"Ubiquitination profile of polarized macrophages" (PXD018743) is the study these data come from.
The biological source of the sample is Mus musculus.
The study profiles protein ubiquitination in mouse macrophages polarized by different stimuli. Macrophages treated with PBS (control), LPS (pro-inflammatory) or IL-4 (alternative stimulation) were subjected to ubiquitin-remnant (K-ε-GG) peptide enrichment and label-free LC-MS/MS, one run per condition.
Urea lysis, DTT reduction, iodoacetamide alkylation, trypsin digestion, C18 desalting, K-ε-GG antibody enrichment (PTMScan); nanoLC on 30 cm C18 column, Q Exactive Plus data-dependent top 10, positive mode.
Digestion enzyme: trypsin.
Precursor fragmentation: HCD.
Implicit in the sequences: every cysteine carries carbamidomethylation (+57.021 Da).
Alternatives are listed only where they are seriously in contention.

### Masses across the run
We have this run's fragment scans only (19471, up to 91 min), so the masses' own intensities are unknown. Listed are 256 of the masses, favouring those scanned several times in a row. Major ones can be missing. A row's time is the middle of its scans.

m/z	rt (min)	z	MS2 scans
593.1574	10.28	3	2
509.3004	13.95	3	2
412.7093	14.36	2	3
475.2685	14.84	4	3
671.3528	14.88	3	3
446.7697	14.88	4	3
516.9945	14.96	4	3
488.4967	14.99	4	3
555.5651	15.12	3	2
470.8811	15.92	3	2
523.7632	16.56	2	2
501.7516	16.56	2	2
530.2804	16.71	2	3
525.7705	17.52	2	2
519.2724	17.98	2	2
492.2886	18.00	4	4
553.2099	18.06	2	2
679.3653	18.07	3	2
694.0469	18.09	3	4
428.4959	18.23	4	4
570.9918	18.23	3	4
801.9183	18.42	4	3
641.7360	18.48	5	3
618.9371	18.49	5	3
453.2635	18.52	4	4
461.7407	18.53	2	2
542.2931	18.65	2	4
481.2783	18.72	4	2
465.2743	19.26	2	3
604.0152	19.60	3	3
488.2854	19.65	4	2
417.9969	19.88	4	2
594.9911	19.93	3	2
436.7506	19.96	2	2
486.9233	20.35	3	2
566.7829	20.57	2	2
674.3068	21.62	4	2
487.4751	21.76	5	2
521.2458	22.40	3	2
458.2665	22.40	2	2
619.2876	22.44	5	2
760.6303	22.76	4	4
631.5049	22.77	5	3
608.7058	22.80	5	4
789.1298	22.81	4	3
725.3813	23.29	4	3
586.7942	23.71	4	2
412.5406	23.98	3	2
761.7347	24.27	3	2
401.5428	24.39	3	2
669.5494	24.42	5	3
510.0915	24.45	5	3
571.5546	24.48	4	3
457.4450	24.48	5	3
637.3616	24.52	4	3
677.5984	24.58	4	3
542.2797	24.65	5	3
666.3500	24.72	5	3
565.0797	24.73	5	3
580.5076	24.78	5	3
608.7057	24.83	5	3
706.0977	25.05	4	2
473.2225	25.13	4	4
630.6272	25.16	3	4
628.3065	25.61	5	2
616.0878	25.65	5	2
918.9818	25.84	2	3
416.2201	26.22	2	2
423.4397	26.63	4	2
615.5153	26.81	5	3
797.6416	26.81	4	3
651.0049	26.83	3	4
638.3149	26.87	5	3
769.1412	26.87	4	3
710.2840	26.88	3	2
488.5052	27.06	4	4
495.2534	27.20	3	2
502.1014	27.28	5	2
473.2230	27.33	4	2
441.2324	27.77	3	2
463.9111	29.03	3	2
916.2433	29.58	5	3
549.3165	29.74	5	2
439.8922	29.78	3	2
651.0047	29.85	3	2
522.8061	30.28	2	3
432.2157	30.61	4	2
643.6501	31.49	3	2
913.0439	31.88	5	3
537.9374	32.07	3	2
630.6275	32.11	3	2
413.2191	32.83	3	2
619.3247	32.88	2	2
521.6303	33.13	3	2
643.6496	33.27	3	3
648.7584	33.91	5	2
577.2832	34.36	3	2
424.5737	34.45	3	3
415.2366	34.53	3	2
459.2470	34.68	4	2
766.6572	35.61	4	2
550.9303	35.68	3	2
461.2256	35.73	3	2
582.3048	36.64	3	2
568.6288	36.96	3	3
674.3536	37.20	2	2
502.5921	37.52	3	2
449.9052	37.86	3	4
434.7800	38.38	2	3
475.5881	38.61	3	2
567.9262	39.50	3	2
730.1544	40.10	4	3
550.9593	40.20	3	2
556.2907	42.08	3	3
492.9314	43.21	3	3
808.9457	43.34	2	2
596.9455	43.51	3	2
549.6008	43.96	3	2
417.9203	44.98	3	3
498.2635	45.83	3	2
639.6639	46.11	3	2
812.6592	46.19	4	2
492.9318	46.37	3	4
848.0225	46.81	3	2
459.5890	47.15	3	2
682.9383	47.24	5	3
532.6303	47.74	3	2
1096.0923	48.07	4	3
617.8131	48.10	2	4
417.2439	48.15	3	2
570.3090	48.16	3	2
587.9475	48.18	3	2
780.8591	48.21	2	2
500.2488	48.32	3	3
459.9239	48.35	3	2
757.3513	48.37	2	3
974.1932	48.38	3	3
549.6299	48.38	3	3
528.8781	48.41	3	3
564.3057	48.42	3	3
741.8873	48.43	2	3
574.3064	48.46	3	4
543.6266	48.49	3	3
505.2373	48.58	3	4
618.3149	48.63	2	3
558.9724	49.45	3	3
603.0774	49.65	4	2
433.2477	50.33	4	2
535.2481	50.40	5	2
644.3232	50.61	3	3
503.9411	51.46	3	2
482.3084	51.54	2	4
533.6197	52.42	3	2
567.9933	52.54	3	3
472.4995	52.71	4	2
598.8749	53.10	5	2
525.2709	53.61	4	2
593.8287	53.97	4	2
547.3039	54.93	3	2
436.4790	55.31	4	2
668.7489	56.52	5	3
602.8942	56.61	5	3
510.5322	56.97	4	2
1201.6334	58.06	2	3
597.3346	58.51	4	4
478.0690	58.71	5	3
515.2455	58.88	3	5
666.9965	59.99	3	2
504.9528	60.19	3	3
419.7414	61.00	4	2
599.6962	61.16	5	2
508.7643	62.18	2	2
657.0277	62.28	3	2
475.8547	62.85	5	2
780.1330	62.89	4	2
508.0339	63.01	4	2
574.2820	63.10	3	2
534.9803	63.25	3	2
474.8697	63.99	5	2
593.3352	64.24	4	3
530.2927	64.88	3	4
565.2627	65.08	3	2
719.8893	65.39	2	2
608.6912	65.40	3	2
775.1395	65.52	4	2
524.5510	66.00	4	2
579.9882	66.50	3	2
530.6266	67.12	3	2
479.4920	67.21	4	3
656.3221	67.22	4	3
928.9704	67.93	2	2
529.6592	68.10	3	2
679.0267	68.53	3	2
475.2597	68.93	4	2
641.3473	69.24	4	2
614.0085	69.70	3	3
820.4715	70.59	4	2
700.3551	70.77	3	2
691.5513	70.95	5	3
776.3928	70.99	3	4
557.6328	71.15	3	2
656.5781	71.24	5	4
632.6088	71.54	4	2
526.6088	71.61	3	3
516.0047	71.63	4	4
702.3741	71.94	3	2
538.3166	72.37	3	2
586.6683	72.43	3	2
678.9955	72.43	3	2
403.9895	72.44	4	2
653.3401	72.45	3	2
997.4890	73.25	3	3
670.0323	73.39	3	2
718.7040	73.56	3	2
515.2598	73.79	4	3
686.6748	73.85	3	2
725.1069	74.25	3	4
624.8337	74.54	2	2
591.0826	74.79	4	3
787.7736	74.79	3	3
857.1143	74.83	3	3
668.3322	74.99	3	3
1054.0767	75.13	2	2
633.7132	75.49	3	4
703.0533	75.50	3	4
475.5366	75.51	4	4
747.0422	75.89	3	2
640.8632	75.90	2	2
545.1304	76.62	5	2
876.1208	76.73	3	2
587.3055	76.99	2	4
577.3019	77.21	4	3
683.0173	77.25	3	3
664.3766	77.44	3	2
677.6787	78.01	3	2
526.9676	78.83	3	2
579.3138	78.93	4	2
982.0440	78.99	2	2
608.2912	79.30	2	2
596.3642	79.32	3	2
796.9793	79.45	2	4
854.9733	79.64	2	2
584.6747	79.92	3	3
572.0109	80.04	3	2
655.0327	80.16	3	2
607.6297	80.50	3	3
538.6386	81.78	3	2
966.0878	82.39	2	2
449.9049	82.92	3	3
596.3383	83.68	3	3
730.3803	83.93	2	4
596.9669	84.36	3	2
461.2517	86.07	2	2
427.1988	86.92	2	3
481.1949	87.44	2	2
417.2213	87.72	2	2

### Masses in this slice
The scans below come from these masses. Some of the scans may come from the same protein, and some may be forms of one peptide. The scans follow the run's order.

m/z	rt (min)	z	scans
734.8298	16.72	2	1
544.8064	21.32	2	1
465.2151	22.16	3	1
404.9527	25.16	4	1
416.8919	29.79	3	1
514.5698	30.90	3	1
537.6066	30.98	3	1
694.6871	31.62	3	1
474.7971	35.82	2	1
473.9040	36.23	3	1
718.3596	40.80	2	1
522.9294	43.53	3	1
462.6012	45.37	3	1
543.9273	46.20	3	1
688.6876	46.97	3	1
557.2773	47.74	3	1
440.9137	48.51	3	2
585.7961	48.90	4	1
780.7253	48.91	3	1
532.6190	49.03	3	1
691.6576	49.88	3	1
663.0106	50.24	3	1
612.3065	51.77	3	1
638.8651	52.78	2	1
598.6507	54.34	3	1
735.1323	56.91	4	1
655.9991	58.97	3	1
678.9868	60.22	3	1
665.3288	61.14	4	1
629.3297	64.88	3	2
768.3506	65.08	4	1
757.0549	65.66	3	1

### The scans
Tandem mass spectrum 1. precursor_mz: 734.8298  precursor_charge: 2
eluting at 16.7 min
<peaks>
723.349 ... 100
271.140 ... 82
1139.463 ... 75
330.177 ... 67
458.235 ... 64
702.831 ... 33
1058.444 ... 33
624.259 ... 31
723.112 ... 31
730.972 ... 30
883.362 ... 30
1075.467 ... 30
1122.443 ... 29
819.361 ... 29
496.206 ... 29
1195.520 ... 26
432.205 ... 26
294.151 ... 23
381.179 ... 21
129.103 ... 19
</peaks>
Ions assigned: 129.10 y1-H2O, 330.18 b2, 381.18 y3, 432.21 y4-CH4SO, 458.24 b3, 496.21 y4, 624.26 y5, 702.83 precursor-CH4SO²⁺, 819.36 y7-CH4SO, 883.36 y7, 1122.44 y9-NH3
Potential peptides:
* SK[+114.0429]QQCVQDSM[+15.9949]K [99%]
Protein: E3 ubiquitin/ISG15 ligase TRIM25 (Trim25, Q61510)

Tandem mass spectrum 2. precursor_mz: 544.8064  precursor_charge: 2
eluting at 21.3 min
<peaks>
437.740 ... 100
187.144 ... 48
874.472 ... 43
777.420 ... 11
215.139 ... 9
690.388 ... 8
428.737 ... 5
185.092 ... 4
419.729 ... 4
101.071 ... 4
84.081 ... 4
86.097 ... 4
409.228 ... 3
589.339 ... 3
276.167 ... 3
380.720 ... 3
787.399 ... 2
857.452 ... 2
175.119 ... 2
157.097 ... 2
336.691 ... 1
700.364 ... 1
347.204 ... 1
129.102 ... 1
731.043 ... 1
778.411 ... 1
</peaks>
Ions assigned: 86.10 imm. L/I, 157.10 internal-PS-CO, 175.12 y1, 185.09 internal-PS, 187.14 a2, 215.14 b2, 276.17 y2, 336.69 y5-H2O²⁺, 347.20 y3, 428.74 y7-H2O²⁺, 437.74 y7²⁺, 589.34 y4, 690.39 y5, 700.36 internal-PSTK[+114.0429]AT, 777.42 y6, 857.45 y7-NH3, 874.47 y7
Potential peptides:
* TLPSTK[+114.0429]ATR [99%]
Protein: E3 ubiquitin/ISG15 ligase TRIM25 (Trim25, Q61510)

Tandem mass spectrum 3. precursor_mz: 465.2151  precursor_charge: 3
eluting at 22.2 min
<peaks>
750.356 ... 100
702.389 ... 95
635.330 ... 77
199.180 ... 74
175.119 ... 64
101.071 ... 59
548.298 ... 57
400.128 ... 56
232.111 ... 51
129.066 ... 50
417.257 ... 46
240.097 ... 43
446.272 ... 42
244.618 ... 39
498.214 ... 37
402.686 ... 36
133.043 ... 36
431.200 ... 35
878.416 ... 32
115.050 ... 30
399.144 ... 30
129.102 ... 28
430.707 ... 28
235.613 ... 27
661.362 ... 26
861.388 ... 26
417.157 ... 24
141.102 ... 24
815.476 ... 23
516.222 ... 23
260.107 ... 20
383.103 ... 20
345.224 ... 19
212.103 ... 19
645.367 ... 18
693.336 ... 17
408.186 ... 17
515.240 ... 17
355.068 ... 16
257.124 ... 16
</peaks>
Ions assigned: 101.07 a1, 133.04 imm. C(cam), 175.12 y1, 232.11 internal-CV-CO, 240.10 b2-NH3, 257.12 b2, 260.11 internal-CV, 399.14 b3-H2O, 400.13 b3-NH3, 417.16 b3, 417.26 y2, 430.71 y6-H2O²⁺, 431.20 y6-NH3²⁺, 498.21 b4-H2O, 516.22 b4, 548.30 y3, 635.33 y4, 750.36 y5, 861.39 y6-NH3, 878.42 y6
Potential peptides:
* QQCVQDSMK[+114.0429]R [99%]
Protein: E3 ubiquitin/ISG15 ligase TRIM25 (Trim25, Q61510)

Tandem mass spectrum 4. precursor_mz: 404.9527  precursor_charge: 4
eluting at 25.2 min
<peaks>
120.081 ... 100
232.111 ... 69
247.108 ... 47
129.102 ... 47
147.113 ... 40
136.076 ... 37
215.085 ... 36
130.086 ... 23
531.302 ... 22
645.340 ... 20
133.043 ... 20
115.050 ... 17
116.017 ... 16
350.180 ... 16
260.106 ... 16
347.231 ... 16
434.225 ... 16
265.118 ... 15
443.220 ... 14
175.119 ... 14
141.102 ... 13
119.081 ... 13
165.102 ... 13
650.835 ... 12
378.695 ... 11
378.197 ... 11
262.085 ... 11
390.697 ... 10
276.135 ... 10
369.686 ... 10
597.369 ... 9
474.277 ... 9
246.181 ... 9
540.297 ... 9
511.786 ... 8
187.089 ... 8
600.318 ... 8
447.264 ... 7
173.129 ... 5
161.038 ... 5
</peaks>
Ions assigned: 129.10 y1-H2O, 130.09 y1-NH3, 133.04 a1, 147.11 y1, 232.11 a2, 246.18 y2, 260.11 b2, 347.23 y3, 540.30 y8-NH3²⁺, 597.37 y5
Potential peptides:
* CVTCQEK[+114.0429]HITVK [90%]
Protein: Ligand of Numb protein X 2 (Lnx2, Q91XL2)

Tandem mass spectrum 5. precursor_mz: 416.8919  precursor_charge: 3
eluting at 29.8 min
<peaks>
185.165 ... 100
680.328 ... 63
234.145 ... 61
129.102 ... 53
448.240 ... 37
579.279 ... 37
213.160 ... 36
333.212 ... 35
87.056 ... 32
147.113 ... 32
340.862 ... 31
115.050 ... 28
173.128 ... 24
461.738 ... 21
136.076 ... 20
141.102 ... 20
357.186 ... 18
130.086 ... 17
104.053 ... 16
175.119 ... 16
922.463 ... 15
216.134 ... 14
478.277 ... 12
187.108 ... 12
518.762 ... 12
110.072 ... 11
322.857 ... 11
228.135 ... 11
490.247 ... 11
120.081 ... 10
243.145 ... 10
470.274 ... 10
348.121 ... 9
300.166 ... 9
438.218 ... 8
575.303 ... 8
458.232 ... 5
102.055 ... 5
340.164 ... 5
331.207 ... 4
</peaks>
Ions assigned: 87.06 imm. N, 104.05 imm. M, 129.10 y1-H2O, 130.09 y1-NH3, 147.11 y1, 185.17 a2, 187.11 internal-VS, 213.16 b2, 216.13 y2-H2O, 228.14 internal-LN, 234.15 y2, 333.21 y3, 348.12 internal-TMD, 357.19 internal-NK[+114.0429], 448.24 y4, 458.23 internal-NK[+114.0429]T, 461.74 y7²⁺, 470.27 internal-LNK[+114.0429], 518.76 y8²⁺, 575.30 y9²⁺, 579.28 y5, 680.33 y6, 922.46 y7
Potential peptides:
* VLNK[+114.0429]TMDVSK [99%]
Protein: Proteasome subunit alpha type-4 (Psma4, Q9R1P0)

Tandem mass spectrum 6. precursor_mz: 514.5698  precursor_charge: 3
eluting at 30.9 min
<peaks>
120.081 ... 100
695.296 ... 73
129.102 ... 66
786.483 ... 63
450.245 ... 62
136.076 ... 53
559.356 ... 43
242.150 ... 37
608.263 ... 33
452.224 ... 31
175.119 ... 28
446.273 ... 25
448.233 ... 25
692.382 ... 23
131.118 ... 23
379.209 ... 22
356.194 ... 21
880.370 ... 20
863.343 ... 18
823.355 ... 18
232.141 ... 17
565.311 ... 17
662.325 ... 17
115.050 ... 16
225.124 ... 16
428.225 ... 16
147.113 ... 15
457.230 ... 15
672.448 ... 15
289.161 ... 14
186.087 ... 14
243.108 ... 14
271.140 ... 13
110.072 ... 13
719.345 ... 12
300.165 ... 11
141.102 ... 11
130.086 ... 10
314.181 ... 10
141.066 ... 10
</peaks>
Ions assigned: 120.08 imm. F, 175.12 y1, 300.17 b2, 448.23 y3, 608.26 y4, 662.33 b5, 695.30 y5, 719.35 b6, 823.36 y6, 863.34 y7-NH3, 880.37 y7
Potential peptides:
* K[+114.0429]GSQFGQSCCLR [99%]
Protein: Bifunctional glutamate/proline--tRNA ligase (Eprs1, Q8CGC7)

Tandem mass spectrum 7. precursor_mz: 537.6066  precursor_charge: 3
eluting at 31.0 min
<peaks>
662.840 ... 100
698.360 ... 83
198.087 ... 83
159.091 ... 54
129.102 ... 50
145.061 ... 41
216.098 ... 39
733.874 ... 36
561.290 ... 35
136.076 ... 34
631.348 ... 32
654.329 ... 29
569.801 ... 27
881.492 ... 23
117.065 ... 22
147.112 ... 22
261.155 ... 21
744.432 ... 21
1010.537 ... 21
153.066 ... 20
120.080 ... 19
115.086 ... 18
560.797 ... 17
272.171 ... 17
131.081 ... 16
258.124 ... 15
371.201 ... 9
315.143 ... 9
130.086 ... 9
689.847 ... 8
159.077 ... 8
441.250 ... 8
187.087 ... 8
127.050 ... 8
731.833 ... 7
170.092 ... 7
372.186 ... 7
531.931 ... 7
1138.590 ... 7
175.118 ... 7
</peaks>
Ions assigned: 117.07 a2, 127.05 b2-H2O, 129.10 y1-H2O, 130.09 y1-NH3, 131.08 y2²⁺, 145.06 b2, 147.11 y1, 159.08 internal-SA, 159.09 imm. W, 198.09 b3-H2O, 216.10 b3, 258.12 internal-AW, 261.16 y2, 315.14 internal-WQ, 371.20 y3-H2O, 372.19 y3-NH3, 441.25 y6²⁺, 531.93 precursor-NH3³⁺, 560.80 y8-H2O²⁺, 561.29 y8-NH3²⁺, 569.80 y8²⁺, 631.35 y4, 654.33 y9-NH3²⁺, 662.84 y9²⁺, 689.85 y10-NH3²⁺, 698.36 y10²⁺, 733.87 y11²⁺, 744.43 y5, 881.49 y6, 1010.54 y7, 1138.59 y8
Potential peptides:
* GSAAWQEHLK[+114.0429]QNK [99%]
Protein: Bifunctional glutamate/proline--tRNA ligase (Eprs1, Q8CGC7)

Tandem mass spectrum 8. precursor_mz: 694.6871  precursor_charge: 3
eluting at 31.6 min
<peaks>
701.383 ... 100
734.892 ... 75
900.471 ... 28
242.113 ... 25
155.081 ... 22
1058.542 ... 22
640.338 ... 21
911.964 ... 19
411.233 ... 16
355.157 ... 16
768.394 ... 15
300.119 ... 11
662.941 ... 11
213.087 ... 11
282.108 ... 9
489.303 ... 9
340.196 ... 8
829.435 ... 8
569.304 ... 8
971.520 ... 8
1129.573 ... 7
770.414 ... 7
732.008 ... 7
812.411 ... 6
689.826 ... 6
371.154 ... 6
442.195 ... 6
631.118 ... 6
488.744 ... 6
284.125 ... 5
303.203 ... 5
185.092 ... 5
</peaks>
Ions assigned: 155.08 b2-H2O, 185.09 internal-SP, 213.09 internal-PD, 242.11 b3-H2O, 282.11 internal-SPD-H2O, 284.13 internal-PDA, 300.12 internal-SPD, 303.20 y3, 340.20 internal-PK[+114.0429], 371.15 internal-SPDA, 411.23 internal-APK[+114.0429], 489.30 y5, 569.30 internal-PK[+114.0429]ASA, 640.34 internal-PK[+114.0429]ASAA, 701.38 y7, 734.89 y14²⁺, 770.41 y15²⁺, 812.41 y8-NH3, 829.44 y8, 900.47 y9, 911.96 y18²⁺, 971.52 y10, 1058.54 y11, 1129.57 y12
Potential peptides:
* ATSPDAAPK[+114.0429]ASAAQPDSVGVK [99%]
Protein: E3 ubiquitin/ISG15 ligase TRIM25 (Trim25, Q61510)

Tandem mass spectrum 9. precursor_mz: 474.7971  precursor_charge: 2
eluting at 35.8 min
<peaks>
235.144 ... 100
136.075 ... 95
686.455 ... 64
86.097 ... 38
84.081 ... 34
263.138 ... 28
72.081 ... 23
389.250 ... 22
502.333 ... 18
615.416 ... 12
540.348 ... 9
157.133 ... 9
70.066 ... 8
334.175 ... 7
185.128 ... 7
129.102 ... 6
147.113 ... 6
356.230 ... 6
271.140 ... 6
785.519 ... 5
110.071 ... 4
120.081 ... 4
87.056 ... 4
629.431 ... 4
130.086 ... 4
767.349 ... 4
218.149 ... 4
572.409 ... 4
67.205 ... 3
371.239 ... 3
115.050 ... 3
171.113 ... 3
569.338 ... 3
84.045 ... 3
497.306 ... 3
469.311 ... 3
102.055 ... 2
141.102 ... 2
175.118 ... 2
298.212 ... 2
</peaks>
Ions assigned: 72.08 imm. V, 84.08 imm. K-NH3, 86.10 imm. L/I, 129.10 y1-H2O, 130.09 y1-NH3, 136.08 imm. Y, 147.11 y1, 157.13 internal-AL-CO, 171.11 internal-VA, 185.13 internal-AL, 235.14 a2, 263.14 b2, 298.21 internal-ALL, 334.18 b3, 356.23 internal-LK[+114.0429], 371.24 y2-H2O, 389.25 y2, 469.31 internal-LLK[+114.0429], 502.33 y3, 540.35 internal-ALLK[+114.0429], 615.42 y4, 686.46 y5, 785.52 y6
Potential peptides:
* YVALLK[+114.0429]K [99%]
Protein: Bifunctional glutamate/proline--tRNA ligase (Eprs1, Q8CGC7)

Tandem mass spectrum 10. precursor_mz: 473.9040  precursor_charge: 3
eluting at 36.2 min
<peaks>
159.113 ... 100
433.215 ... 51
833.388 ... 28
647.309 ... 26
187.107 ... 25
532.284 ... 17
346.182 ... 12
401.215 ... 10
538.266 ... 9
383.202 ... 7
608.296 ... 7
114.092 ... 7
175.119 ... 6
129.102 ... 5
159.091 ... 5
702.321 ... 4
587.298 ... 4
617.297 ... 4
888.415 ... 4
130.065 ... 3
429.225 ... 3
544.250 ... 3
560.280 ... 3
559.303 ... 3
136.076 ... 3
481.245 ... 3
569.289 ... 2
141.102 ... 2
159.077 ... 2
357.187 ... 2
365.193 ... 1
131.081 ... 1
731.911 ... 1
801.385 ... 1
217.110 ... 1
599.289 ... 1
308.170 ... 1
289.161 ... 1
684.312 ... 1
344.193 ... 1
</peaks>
Ions assigned: 131.08 internal-GT-CO, 159.08 internal-GT, 159.09 imm. W, 159.11 a2, 175.12 y1, 187.11 b2, 217.11 y4²⁺, 289.16 y2, 344.19 internal-TK[+114.0429], 346.18 y3, 383.20 internal-GTK[+114.0429]-H2O, 401.22 internal-GTK[+114.0429], 429.23 internal-K[+114.0429]W, 433.22 y4, 532.28 y5, 538.27 y8²⁺, 544.25 internal-K[+114.0429]WD, 608.30 y10-H2O²⁺, 617.30 y10²⁺, 647.31 y6, 833.39 y7, 888.42 b7
Potential peptides:
* SVGTK[+114.0429]WDVSGNR [99%]
Protein: Bifunctional glutamate/proline--tRNA ligase (Eprs1, Q8CGC7)

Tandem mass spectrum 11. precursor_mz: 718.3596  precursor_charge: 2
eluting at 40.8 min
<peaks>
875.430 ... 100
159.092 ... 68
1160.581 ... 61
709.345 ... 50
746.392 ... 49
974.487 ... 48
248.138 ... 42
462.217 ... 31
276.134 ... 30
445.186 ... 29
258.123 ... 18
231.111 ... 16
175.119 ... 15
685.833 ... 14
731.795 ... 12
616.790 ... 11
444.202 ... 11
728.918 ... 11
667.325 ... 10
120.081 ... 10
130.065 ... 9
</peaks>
Ions assigned: 120.08 imm. F, 159.09 imm. W, 175.12 y1, 248.14 a2, 258.12 b2-H2O, 276.13 b2, 444.20 b3-H2O, 445.19 b3-NH3, 462.22 b3, 709.35 precursor-H2O²⁺, 746.39 y5, 875.43 y6, 974.49 y7, 1160.58 y8
Potential peptides:
* QFWVESNQK[+114.0429]R [99%]
Protein: Cytochrome P450 4V2 (Cyp4v2, Q9DBW0)

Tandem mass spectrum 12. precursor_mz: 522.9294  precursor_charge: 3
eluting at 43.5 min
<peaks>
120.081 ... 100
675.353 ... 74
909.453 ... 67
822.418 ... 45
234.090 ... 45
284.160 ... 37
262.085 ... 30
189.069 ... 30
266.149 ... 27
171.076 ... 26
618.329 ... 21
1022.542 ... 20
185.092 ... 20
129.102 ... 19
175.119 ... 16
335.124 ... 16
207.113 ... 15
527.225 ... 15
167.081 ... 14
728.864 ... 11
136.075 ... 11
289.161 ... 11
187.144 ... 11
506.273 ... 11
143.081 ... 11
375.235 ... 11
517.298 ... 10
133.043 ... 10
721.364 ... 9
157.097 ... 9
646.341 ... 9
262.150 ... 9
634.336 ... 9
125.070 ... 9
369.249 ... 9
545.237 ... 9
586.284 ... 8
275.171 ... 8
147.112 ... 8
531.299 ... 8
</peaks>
Ions assigned: 120.08 imm. F, 133.04 a1, 157.10 internal-PS-CO, 167.08 internal-PS-H2O, 175.12 y1, 185.09 internal-PS, 234.09 a2, 262.09 b2, 266.15 internal-PSV-H2O, 284.16 internal-PSV, 289.16 y2, 527.23 b5-H2O, 531.30 y3, 545.24 b5, 618.33 y4, 675.35 y5, 822.42 y6, 909.45 y7, 1022.54 y8
Potential peptides:
* CTPSVISFGSK[+114.0429]NR [99%]
Protein: Heat shock protein 105 kDa (Hsph1, Q61699)

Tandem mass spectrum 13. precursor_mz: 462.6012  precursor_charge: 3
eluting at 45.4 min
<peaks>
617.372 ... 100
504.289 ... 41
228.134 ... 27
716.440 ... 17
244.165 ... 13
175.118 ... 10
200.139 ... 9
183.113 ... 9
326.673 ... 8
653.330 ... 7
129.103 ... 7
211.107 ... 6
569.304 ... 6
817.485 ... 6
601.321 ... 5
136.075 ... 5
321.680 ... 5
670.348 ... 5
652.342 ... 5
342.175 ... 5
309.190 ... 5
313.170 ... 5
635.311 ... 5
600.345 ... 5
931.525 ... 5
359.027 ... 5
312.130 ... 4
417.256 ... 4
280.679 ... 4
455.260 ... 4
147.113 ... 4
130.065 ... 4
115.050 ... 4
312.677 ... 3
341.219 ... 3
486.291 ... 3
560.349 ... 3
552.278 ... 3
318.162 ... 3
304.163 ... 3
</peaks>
Ions assigned: 175.12 y1, 200.14 a2, 211.11 b2-NH3, 228.13 b2, 309.19 y4²⁺, 341.22 b3, 342.18 internal-NLN, 417.26 y2, 455.26 b4, 504.29 y3, 552.28 b5-NH3, 569.30 b5, 600.35 y4-NH3, 617.37 y4, 652.34 b6-H2O, 653.33 b6-NH3, 670.35 b6, 716.44 y5, 817.49 y6, 931.53 y7
Potential peptides:
* LNLNNTVLSK[+114.0429]R [99%]
Protein: Bifunctional glutamate/proline--tRNA ligase (Eprs1, Q8CGC7)

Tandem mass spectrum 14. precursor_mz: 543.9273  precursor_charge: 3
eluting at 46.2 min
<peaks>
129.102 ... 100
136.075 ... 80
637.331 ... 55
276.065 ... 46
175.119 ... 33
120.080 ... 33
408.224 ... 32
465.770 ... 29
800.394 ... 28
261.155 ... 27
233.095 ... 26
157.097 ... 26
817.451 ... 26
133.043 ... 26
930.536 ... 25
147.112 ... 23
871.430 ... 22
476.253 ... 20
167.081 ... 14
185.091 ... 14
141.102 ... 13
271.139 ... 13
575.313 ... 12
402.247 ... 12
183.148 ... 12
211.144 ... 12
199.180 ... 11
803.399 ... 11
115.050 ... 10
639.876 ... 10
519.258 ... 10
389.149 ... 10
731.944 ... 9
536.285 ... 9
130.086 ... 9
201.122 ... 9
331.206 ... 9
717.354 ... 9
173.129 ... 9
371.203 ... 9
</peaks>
Ions assigned: 115.05 internal-GG, 120.08 imm. F, 129.10 y1-H2O, 130.09 y1-NH3, 133.04 a1, 136.08 imm. Y, 147.11 y1, 261.16 y3, 276.07 b2, 371.20 internal-K[+114.0429]Q, 389.15 b3, 408.22 y4, 519.26 y5-NH3, 536.29 y5, 637.33 y6, 800.39 y7, 871.43 y8
Potential peptides:
* CDIK[+114.0429]QAYTQFGGK [99%]
Protein: Proteasome subunit alpha type-4 (Psma4, Q9R1P0)

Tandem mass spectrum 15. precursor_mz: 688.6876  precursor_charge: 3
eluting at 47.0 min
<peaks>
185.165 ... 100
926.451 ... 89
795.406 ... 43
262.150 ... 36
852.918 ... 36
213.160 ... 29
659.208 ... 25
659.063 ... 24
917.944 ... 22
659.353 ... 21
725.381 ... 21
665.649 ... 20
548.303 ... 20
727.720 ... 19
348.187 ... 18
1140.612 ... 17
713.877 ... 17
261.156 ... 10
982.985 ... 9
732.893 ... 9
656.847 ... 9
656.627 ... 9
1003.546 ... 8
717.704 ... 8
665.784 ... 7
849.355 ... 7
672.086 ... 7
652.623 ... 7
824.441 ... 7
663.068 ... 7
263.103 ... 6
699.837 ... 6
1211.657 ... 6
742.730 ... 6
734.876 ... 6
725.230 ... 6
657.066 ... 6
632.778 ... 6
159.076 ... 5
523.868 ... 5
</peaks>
Ions assigned: 185.17 a2, 213.16 b2, 261.16 y2, 263.10 internal-FD, 348.19 y3, 548.30 y5, 656.85 y11²⁺, 713.88 y12²⁺, 795.41 y13²⁺, 852.92 y14²⁺, 917.94 y15-NH3²⁺, 926.45 y15²⁺, 982.99 y16²⁺, 1003.55 y8, 1140.61 y9, 1211.66 y10
Potential peptides:
* VIFDYNTAHNK[+114.0429]VSLSNK [99%]
Protein: E3 ubiquitin/ISG15 ligase TRIM25 (Trim25, Q61510)

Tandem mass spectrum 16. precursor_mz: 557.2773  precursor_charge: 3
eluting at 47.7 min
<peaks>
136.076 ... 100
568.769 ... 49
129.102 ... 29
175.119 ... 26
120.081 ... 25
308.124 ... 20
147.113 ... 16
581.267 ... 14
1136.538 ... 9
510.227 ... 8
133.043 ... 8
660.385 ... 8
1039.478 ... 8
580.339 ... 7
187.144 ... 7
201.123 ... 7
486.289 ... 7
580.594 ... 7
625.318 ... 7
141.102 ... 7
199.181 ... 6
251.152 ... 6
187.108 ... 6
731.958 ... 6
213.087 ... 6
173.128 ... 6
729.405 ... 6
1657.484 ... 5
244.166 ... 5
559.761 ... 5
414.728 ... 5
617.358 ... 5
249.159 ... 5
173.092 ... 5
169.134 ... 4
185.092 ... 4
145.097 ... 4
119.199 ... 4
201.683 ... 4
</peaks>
Ions assigned: 136.08 imm. Y, 175.12 y1, 185.09 internal-PD-CO, 213.09 internal-PD, 308.12 b3, 510.23 y4, 559.76 y9-H2O²⁺, 568.77 y9²⁺, 581.27 y5, 625.32 y10²⁺, 1039.48 y8, 1136.54 y9
Potential peptides:
* SGYLLPDTK[+114.0429]AYGDR [99%]
Protein: Endoplasmin (Hsp90b1, P08113)

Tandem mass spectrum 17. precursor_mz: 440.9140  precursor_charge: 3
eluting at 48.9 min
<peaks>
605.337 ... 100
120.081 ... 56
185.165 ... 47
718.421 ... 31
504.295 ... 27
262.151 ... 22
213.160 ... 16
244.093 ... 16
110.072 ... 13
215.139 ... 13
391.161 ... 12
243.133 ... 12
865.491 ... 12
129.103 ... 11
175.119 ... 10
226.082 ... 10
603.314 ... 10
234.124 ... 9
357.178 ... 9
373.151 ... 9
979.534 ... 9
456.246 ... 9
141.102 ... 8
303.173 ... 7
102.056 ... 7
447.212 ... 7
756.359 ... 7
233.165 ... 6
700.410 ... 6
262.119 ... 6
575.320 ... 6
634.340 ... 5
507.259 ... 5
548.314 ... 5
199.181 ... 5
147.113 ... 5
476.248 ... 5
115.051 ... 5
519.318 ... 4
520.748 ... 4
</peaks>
Ions assigned: 102.06 imm. E, 120.08 imm. F, 175.12 y1, 185.17 a2, 213.16 b2, 215.14 internal-LT, 226.08 internal-EN-H2O, 234.12 internal-NF-CO, 243.13 internal-LE, 244.09 internal-EN, 262.12 internal-NF, 262.15 y2, 303.17 y4²⁺, 357.18 internal-LEN, 373.15 internal-ENF-H2O, 391.16 internal-ENF, 456.25 b4, 476.25 internal-NFLT, 575.32 a5, 603.31 b5, 605.34 y4, 700.41 y5-H2O, 718.42 y5, 865.49 y6, 979.53 y7
Potential peptides:
* VLENFLTK[+114.0429]SR [99%]
Protein: E3 ubiquitin/ISG15 ligase TRIM25 (Trim25, Q61510)

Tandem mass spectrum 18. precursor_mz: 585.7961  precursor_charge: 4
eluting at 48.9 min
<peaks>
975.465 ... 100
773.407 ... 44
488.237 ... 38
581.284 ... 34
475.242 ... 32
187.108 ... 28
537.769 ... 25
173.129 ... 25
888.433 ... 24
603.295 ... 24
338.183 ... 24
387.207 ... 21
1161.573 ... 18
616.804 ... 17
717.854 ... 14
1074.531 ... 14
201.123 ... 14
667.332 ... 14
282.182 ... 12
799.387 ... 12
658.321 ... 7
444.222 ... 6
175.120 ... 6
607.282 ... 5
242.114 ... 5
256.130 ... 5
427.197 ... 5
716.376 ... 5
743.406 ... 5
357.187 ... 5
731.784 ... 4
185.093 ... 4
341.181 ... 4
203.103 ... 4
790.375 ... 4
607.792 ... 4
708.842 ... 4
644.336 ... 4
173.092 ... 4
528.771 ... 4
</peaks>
Ions assigned: 173.09 internal-TA, 173.13 internal-SL-CO, 175.12 y1, 185.09 internal-TT-H2O, 187.11 b2, 201.12 internal-SL, 203.10 internal-TT, 282.18 b3-H2O, 338.18 y2, 357.19 internal-NK[+114.0429], 387.21 y6²⁺, 444.22 internal-SNK[+114.0429], 475.24 y3, 488.24 y8²⁺, 528.77 y9-H2O²⁺, 537.77 y9²⁺, 581.28 y10²⁺, 603.30 y4, 607.28 internal-SNK[+114.0429]Y, 616.80 y11²⁺, 658.32 y12-H2O²⁺, 667.33 y12²⁺, 708.84 y13-H2O²⁺, 717.85 y13²⁺, 743.41 b6, 773.41 y6, 790.38 y14-H2O²⁺, 799.39 y14²⁺, 888.43 y7, 975.47 y8, 1074.53 y9, 1161.57 y10
Potential peptides:
* VSLSNK[+114.0429]YTTASVSDGLQHYR [99%]
Protein: E3 ubiquitin/ISG15 ligase TRIM25 (Trim25, Q61510)

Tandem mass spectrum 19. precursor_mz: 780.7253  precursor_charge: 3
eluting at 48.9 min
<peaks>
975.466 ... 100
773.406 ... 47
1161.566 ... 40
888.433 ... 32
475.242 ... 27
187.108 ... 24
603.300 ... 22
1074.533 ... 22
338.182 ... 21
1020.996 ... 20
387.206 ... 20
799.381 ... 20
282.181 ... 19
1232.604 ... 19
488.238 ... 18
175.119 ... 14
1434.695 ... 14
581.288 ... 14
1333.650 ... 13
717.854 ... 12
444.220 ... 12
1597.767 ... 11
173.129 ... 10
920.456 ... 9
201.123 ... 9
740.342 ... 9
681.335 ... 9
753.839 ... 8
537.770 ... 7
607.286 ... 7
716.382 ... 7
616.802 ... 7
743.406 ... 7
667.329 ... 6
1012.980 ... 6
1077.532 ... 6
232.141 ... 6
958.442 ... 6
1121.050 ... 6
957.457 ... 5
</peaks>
Same neutral mass as scan 18, at another charge and at about the same time. The peaks in common include scan 18's y9, y9²⁺, y10, y10²⁺, y11²⁺, y12²⁺, y13²⁺ and y14²⁺.
Ions assigned: 173.13 internal-SL-CO, 175.12 y1, 187.11 b2, 201.12 internal-SL, 282.18 b3-H2O, 338.18 y2, 387.21 y6²⁺, 444.22 internal-SNK[+114.0429], 475.24 y3, 488.24 y8²⁺, 537.77 y9²⁺, 581.29 y10²⁺, 603.30 y4, 607.29 internal-SNK[+114.0429]Y, 616.80 y11²⁺, 667.33 y12²⁺, 716.38 y5, 717.85 y13²⁺, 743.41 b6, 773.41 y6, 799.38 y14²⁺, 888.43 y7, 920.46 y15²⁺, 957.46 y8-H2O, 958.44 y8-NH3, 975.47 y8, 1021.00 y17²⁺, 1074.53 y9, 1077.53 y18²⁺, 1121.05 y19²⁺, 1161.57 y10, 1232.60 y11, 1333.65 y12, 1434.70 y13, 1597.77 y14
Potential peptides:
* VSLSNK[+114.0429]YTTASVSDGLQHYR [99%]
Protein: E3 ubiquitin/ISG15 ligase TRIM25 (Trim25, Q61510)

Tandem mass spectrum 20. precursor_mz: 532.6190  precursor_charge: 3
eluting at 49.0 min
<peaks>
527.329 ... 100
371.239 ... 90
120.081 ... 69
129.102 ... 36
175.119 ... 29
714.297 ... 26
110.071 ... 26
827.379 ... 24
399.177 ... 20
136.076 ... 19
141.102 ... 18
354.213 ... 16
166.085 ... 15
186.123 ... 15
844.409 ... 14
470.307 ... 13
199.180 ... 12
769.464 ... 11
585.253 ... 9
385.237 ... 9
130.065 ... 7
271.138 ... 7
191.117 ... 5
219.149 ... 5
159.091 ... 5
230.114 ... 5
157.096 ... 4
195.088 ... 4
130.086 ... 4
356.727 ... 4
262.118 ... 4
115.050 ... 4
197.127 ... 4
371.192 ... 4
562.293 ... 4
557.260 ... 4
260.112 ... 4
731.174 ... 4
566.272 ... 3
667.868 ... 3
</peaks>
Ions assigned: 110.07 imm. H, 120.08 imm. F, 129.10 internal-GV-CO, 157.10 internal-GV, 159.09 imm. W, 175.12 y1, 186.12 y3²⁺, 197.13 internal-VP, 262.12 b2, 354.21 y3-NH3, 371.24 y3, 385.24 y6²⁺, 399.18 b3, 470.31 y4, 527.33 y5, 557.26 a4, 566.27 internal-HWEL, 585.25 b4, 667.87 y10²⁺, 714.30 b5, 769.46 y6, 827.38 b6
Potential peptides:
* FNHWELK[+114.0429]GVPVR [99%]
Protein: Bifunctional glutamate/proline--tRNA ligase (Eprs1, Q8CGC7)

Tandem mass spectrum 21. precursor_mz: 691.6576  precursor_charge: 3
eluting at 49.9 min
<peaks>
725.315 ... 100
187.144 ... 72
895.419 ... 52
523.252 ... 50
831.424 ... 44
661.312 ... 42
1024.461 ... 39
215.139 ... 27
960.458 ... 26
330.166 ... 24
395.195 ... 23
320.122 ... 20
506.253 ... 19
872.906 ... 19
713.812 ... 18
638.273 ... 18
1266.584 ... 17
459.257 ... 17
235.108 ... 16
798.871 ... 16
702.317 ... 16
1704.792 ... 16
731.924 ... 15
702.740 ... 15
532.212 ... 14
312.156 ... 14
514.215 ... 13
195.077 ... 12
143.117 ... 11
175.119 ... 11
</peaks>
Ions assigned: 187.14 a2, 215.14 b2, 312.16 b3-H2O, 320.12 internal-DFG, 330.17 b3, 395.20 y3, 459.26 y5-CH4SO, 523.25 y5, 638.27 y6, 661.31 y7-CH4SO, 713.81 y12²⁺, 725.32 y7, 798.87 y14²⁺, 831.42 y9-CH4SO, 895.42 y9, 960.46 y10-CH4SO, 1024.46 y10, 1266.58 y11
Potential peptides:
* ITDFGLCK[+114.0429]EGISDGATM[+15.9949]K [99%]
Protein: RAC-beta serine/threonine-protein kinase (Akt2, Q60823)

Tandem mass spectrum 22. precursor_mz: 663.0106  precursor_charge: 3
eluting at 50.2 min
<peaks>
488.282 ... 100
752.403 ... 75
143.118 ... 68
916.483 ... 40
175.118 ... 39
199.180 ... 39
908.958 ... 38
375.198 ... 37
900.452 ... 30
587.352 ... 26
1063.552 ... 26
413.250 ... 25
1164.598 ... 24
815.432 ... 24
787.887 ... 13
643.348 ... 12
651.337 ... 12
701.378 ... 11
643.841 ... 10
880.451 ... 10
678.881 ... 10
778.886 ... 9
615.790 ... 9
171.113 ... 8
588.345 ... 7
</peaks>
Ions assigned: 143.12 a2, 171.11 b2, 175.12 y1, 375.20 y3, 413.25 b3, 488.28 y4, 587.35 y5, 651.34 y11²⁺, 778.89 y13-H2O²⁺, 787.89 y13²⁺, 815.43 y7, 900.45 y14-NH3²⁺, 908.96 y14²⁺, 916.48 y8, 1063.55 y9, 1164.60 y10
Potential peptides:
* GLK[+114.0429]CLHTFTNNVIAER [99%]
Protein: Cytochrome P450 4V2 (Cyp4v2, Q9DBW0)

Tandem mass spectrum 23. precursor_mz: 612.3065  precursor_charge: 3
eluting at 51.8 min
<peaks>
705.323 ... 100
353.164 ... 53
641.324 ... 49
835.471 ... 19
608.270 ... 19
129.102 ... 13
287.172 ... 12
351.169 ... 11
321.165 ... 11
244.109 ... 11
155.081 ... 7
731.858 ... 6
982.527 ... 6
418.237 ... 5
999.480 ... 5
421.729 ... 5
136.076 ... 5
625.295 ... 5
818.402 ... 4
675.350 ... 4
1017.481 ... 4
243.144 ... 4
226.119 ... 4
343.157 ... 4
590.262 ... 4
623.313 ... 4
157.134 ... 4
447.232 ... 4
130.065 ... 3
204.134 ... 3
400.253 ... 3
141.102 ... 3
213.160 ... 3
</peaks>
Ions assigned: 129.10 y1-H2O, 155.08 internal-PG, 204.13 y2, 226.12 internal-PGA, 287.17 y3-CH4SO, 321.17 y7-CH4SO²⁺, 343.16 b3, 351.17 y3, 353.16 y7²⁺, 447.23 internal-GK[+114.0429]F, 590.26 y6-H2O, 608.27 y6, 625.30 b5-NH3, 641.32 y7-CH4SO, 705.32 y7, 818.40 y8, 999.48 b8-H2O, 1017.48 b8
Potential peptides:
* QDVGK[+114.0429]FVELPGAEM[+15.9949]GK [90%]
Protein: Bifunctional glutamate/proline--tRNA ligase (Eprs1, Q8CGC7)

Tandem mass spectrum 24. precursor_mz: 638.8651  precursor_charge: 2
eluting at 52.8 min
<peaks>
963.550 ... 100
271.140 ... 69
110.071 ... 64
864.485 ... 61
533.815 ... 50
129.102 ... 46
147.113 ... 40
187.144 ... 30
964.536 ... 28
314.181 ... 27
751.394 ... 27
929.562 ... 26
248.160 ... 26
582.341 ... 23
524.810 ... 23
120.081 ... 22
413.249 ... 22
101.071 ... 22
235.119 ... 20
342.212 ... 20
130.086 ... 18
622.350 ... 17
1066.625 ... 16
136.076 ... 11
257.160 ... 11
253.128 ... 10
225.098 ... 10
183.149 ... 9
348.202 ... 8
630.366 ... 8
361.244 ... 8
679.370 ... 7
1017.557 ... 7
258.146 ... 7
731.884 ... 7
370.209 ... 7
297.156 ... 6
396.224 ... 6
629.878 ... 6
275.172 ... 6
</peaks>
Ions assigned: 120.08 imm. F, 129.10 y1-H2O, 130.09 y1-NH3, 147.11 y1, 248.16 y2, 297.16 b2-NH3, 314.18 b2, 342.21 internal-K[+114.0429]V, 361.24 y3, 396.22 b3-NH3, 413.25 b3, 622.35 y5, 751.39 y6, 864.49 y7, 963.55 y8
Potential peptides:
* AK[+114.0429]VLENFLTK [99%]
Protein: E3 ubiquitin/ISG15 ligase TRIM25 (Trim25, Q61510)

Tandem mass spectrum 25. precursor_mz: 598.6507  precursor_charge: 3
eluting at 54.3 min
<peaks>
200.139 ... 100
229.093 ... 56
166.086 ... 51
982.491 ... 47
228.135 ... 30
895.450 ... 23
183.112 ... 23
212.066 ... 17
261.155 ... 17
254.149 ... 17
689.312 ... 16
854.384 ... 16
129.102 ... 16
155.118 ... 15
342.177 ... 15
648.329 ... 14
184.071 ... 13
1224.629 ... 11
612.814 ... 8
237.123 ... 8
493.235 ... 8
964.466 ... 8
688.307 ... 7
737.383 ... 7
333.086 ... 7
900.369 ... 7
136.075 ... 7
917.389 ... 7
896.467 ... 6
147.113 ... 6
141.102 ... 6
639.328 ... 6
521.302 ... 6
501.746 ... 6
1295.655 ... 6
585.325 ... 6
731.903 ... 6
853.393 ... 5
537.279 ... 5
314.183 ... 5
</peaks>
Ions assigned: 129.10 y1-H2O, 147.11 y1, 200.14 a2, 228.14 b2, 261.16 y2, 314.18 internal-AK[+114.0429], 521.30 y4, 612.81 y10²⁺, 639.33 y11-H2O²⁺, 648.33 y11²⁺, 737.38 y6, 895.45 y8, 964.47 y9-H2O, 982.49 y9, 1224.63 y10, 1295.66 y11
Potential peptides:
* NLGTIAK[+114.0429]SGTSEFLNK [99%]
Protein: Endoplasmin (Hsp90b1, P08113)

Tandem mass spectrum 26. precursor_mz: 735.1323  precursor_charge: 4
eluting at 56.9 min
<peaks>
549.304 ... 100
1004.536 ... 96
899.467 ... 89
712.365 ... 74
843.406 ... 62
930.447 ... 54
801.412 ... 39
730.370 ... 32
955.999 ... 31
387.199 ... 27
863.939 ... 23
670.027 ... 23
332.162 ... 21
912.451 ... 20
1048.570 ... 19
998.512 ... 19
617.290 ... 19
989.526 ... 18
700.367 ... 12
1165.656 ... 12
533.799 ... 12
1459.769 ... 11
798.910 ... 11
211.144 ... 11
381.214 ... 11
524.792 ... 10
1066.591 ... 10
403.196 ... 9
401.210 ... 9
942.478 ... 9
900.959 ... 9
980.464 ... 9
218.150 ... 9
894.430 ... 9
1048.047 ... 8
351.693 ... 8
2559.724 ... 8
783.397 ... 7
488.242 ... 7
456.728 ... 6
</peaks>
Ions assigned: 211.14 internal-PI, 218.15 y2, 332.16 internal-TVM, 381.21 y3, 387.20 b3, 401.21 b7²⁺, 403.20 internal-PAYA, 456.73 b8-H2O²⁺, 488.24 b4, 549.30 y5, 617.29 b5, 670.03 y18³⁺, 712.37 y6, 730.37 b6, 783.40 b7-H2O, 801.41 b7, 843.41 y7, 863.94 y15²⁺, 899.47 y16²⁺, 912.45 b8-H2O, 930.45 b8, 942.48 y8, 956.00 y17²⁺, 989.53 b18-H2O²⁺, 998.51 b18²⁺, 1004.54 y18²⁺, 1048.05 b19²⁺
Potential peptides:
* SGK[+114.0429]TELAEPIAIRPTSETVMYPAYAK [99%]
Protein: Bifunctional glutamate/proline--tRNA ligase (Eprs1, Q8CGC7)

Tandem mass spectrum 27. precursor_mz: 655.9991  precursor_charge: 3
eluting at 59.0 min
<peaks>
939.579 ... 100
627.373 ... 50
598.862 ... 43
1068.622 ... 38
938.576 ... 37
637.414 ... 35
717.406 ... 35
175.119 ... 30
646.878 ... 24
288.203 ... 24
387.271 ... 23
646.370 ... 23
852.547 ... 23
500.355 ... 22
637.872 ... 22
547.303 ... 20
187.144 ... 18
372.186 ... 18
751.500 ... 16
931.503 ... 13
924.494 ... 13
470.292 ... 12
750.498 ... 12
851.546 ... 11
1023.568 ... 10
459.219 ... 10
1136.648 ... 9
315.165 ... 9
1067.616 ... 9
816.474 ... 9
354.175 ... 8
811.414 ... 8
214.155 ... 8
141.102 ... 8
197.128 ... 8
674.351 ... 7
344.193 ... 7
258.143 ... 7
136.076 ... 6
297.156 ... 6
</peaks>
Ions assigned: nothing assigned
Potential peptides: none found

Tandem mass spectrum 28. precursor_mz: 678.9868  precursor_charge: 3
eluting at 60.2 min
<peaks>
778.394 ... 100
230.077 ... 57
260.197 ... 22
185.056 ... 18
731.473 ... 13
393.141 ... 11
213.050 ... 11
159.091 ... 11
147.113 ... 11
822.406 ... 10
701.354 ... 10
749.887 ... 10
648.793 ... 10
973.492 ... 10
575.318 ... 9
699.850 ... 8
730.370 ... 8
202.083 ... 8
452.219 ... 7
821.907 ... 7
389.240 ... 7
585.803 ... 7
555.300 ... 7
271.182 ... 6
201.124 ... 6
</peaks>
Ions assigned: 147.11 y1, 159.09 imm. W, 202.08 a2, 213.05 b2-NH3, 230.08 b2, 260.20 y2, 389.24 y3, 393.14 b3, 575.32 y4, 701.35 y9²⁺, 730.37 internal-PGWK[+114.0429]F, 778.39 y11²⁺, 821.91 y12²⁺, 822.41 y12²⁺ 13C, 973.49 y7
Potential peptides:
* DNYSPGWK[+114.0429]FNHWELK [99%]
Protein: Bifunctional glutamate/proline--tRNA ligase (Eprs1, Q8CGC7)

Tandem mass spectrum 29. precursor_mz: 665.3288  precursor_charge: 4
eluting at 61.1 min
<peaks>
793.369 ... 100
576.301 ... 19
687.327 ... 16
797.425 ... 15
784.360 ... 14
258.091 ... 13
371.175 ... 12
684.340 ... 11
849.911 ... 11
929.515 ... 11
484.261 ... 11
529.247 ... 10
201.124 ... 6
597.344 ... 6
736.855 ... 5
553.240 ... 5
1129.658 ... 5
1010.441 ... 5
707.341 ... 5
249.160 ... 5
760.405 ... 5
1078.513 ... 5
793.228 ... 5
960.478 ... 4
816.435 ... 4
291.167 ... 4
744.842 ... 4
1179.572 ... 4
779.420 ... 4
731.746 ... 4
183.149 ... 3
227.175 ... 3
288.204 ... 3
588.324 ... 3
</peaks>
Ions assigned: 227.18 internal-IL, 258.09 internal-PC, 291.17 y3, 371.18 internal-PCI, 484.26 internal-PCIL, 529.25 y14³⁺, 553.24 b5-H2O, 576.30 y6, 597.34 internal-PCILI, 684.34 b6, 687.33 y12²⁺, 707.34 y7, 744.84 y13²⁺, 760.41 internal-PCILIY, 779.42 b7-H2O, 784.36 y14-H2O²⁺, 793.37 y14²⁺, 797.43 b7, 849.91 y15²⁺, 960.48 b8, 1078.51 y9, 1179.57 y10
Potential peptides:
* EAPCILIYIPDGHTK[+114.0429]EMPTSGSK [99%]
Protein: Bifunctional glutamate/proline--tRNA ligase (Eprs1, Q8CGC7)

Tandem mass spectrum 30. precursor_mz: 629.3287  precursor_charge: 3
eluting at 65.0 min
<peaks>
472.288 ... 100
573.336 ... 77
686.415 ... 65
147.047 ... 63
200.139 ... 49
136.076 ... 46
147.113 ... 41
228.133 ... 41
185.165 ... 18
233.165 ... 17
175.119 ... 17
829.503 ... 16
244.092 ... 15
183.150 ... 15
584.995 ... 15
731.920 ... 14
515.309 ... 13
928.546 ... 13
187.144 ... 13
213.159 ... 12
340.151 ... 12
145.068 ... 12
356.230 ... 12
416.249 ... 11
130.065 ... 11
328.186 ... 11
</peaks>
Ions assigned: nothing assigned
Potential peptides: unknown

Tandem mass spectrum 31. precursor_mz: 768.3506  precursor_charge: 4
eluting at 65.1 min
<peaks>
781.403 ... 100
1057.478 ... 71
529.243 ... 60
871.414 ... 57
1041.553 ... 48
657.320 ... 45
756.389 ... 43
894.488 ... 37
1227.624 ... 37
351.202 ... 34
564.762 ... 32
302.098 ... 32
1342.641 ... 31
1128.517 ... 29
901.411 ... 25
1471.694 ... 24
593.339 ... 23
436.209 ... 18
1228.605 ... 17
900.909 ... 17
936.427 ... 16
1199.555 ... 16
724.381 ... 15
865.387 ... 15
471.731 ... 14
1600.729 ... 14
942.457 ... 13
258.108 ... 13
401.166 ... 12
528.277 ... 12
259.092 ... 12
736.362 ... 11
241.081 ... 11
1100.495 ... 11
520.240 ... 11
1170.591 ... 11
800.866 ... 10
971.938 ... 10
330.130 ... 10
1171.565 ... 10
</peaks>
Ions assigned: 241.08 internal-EE-H2O, 258.11 internal-ADA, 259.09 internal-EE, 302.10 internal-DAD, 330.13 internal-AEE, 351.20 y3, 401.17 internal-VDAD, 436.21 b7²⁺, 471.73 b8²⁺, 520.24 b9-H2O²⁺, 528.28 b4, 529.24 b9²⁺, 564.76 b10²⁺, 593.34 y4, 657.32 b5, 724.38 y5, 756.39 b6, 781.40 y6, 800.87 y13²⁺, 865.39 y14²⁺, 871.41 b7, 894.49 y7, 900.91 y15²⁺, 901.41 y15²⁺ 13C, 936.43 y16²⁺, 942.46 b8, 971.94 y17²⁺, 1041.55 y8, 1057.48 b9, 1100.50 y20²⁺, 1128.52 b10, 1170.59 y9, 1171.57 a11, 1199.56 b11, 1227.62 y10, 1342.64 y11, 1471.69 y12, 1600.73 y13
Potential peptides:
* LREEEVDADAAAAEEEDGEFLGMK[+114.0429]GFK [99%]
Protein: Protein YIPF3 (Yipf3, Q3UDR8)

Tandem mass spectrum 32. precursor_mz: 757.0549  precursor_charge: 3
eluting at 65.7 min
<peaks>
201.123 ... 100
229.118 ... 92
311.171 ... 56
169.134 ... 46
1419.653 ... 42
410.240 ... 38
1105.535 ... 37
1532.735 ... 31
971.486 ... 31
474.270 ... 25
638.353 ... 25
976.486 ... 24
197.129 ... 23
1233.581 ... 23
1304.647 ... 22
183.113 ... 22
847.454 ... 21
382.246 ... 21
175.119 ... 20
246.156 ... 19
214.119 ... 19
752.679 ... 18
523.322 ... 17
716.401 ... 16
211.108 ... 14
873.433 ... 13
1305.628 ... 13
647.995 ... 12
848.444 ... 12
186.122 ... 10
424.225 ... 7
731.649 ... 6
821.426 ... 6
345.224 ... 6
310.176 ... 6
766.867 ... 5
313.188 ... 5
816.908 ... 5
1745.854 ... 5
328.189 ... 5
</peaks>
Ions assigned: 169.13 internal-VP-CO, 175.12 y1, 186.12 internal-VN-CO, 197.13 internal-VP, 201.12 a2, 211.11 b2-H2O, 214.12 internal-VN, 229.12 b2, 246.16 y2, 310.18 b3-H2O, 311.17 internal-PVN, 313.19 internal-VNV, 328.19 b3, 345.22 y3, 410.24 internal-VPVN, 424.23 y6²⁺, 474.27 y4, 523.32 internal-PVNVL, 638.35 b6, 648.00 y16³⁺, 716.40 y5, 766.87 y12²⁺, 847.45 y6, 873.43 y14²⁺, 971.49 y16²⁺, 976.49 y7, 1105.54 y8, 1233.58 y9, 1304.65 y10, 1419.65 y11, 1532.74 y12, 1745.85 y14
Potential peptides:
* EVVPVNVLDAQEEMK[+114.0429]EVAR [99%]
Protein: Bifunctional glutamate/proline--tRNA ligase (Eprs1, Q8CGC7)

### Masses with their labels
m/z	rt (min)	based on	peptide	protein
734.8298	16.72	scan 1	SK[+114.0429]QQCVQDSM[+15.9949]K	Trim25
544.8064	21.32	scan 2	TLPSTK[+114.0429]ATR	Trim25
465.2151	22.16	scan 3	QQCVQDSMK[+114.0429]R	Trim25
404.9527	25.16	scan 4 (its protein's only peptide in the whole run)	CVTCQEK[+114.0429]HITVK	Lnx2 (rests on one peptide)
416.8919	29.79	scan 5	VLNK[+114.0429]TMDVSK	Psma4
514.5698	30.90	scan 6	K[+114.0429]GSQFGQSCCLR	Eprs1
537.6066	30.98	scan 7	GSAAWQEHLK[+114.0429]QNK	Eprs1
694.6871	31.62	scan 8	ATSPDAAPK[+114.0429]ASAAQPDSVGVK	Trim25
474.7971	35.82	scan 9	YVALLK[+114.0429]K	Eprs1
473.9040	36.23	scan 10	SVGTK[+114.0429]WDVSGNR	Eprs1
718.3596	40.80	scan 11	QFWVESNQK[+114.0429]R	Cyp4v2
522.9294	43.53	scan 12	CTPSVISFGSK[+114.0429]NR	Hsph1
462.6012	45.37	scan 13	LNLNNTVLSK[+114.0429]R	Eprs1
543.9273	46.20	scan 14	CDIK[+114.0429]QAYTQFGGK	Psma4
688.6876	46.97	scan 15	VIFDYNTAHNK[+114.0429]VSLSNK	Trim25
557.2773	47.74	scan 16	SGYLLPDTK[+114.0429]AYGDR	Hsp90b1
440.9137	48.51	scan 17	VLENFLTK[+114.0429]SR	Trim25
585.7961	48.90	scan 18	VSLSNK[+114.0429]YTTASVSDGLQHYR	Trim25
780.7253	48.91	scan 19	VSLSNK[+114.0429]YTTASVSDGLQHYR	Trim25
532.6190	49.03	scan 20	FNHWELK[+114.0429]GVPVR	Eprs1
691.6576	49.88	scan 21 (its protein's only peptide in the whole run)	ITDFGLCK[+114.0429]EGISDGATM[+15.9949]K	Akt2 (rests on one peptide)
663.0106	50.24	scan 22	GLK[+114.0429]CLHTFTNNVIAER	Cyp4v2
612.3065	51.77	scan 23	QDVGK[+114.0429]FVELPGAEM[+15.9949]GK	Eprs1
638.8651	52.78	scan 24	AK[+114.0429]VLENFLTK	Trim25
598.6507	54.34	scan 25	NLGTIAK[+114.0429]SGTSEFLNK	Hsp90b1
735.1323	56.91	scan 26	SGK[+114.0429]TELAEPIAIRPTSETVMYPAYAK	Eprs1
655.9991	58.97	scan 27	no label	-
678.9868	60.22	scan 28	DNYSPGWK[+114.0429]FNHWELK	Eprs1
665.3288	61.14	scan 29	EAPCILIYIPDGHTK[+114.0429]EMPTSGSK	Eprs1
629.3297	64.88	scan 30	no label	-
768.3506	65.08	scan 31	LREEEVDADAAAAEEEDGEFLGMK[+114.0429]GFK	Yipf3
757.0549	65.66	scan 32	EVVPVNVLDAQEEMK[+114.0429]EVAR	Eprs1

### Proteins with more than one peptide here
- Scans 1, 2, 3, 8, 15, 17, 18, 19 and 24: 8 peptides of E3 ubiquitin/ISG15 ligase TRIM25 (Trim25, Q61510). These scans cover residues 224-235, 422-454, 464-494 and 573-581 of its 634 residues.
- Scans 5 and 14: 2 peptides of Proteasome subunit alpha type-4 (Psma4, Q9R1P0). These scans cover residues 115-127 and 196-205 of its 261 residues.
- Scans 6, 7, 9, 10, 13, 20, 23, 26, 28, 29 and 32: 11 peptides of Bifunctional glutamate/proline--tRNA ligase (Eprs1, Q8CGC7). These scans cover residues 130-142, 162-173, 182-197, 328-339, 426-436, 507-532, 694-716, 1107-1132 and 1347-1366 of its 1512 residues.
- Scans 11 and 22: 2 peptides of Cytochrome P450 4V2 (Cyp4v2, Q9DBW0). These scans cover residues 257-272 and 487-496 of its 525 residues.
- Scans 16 and 25: 2 peptides of Endoplasmin (Hsp90b1, P08113). These scans cover residues 162-177 and 725-738 of its 802 residues.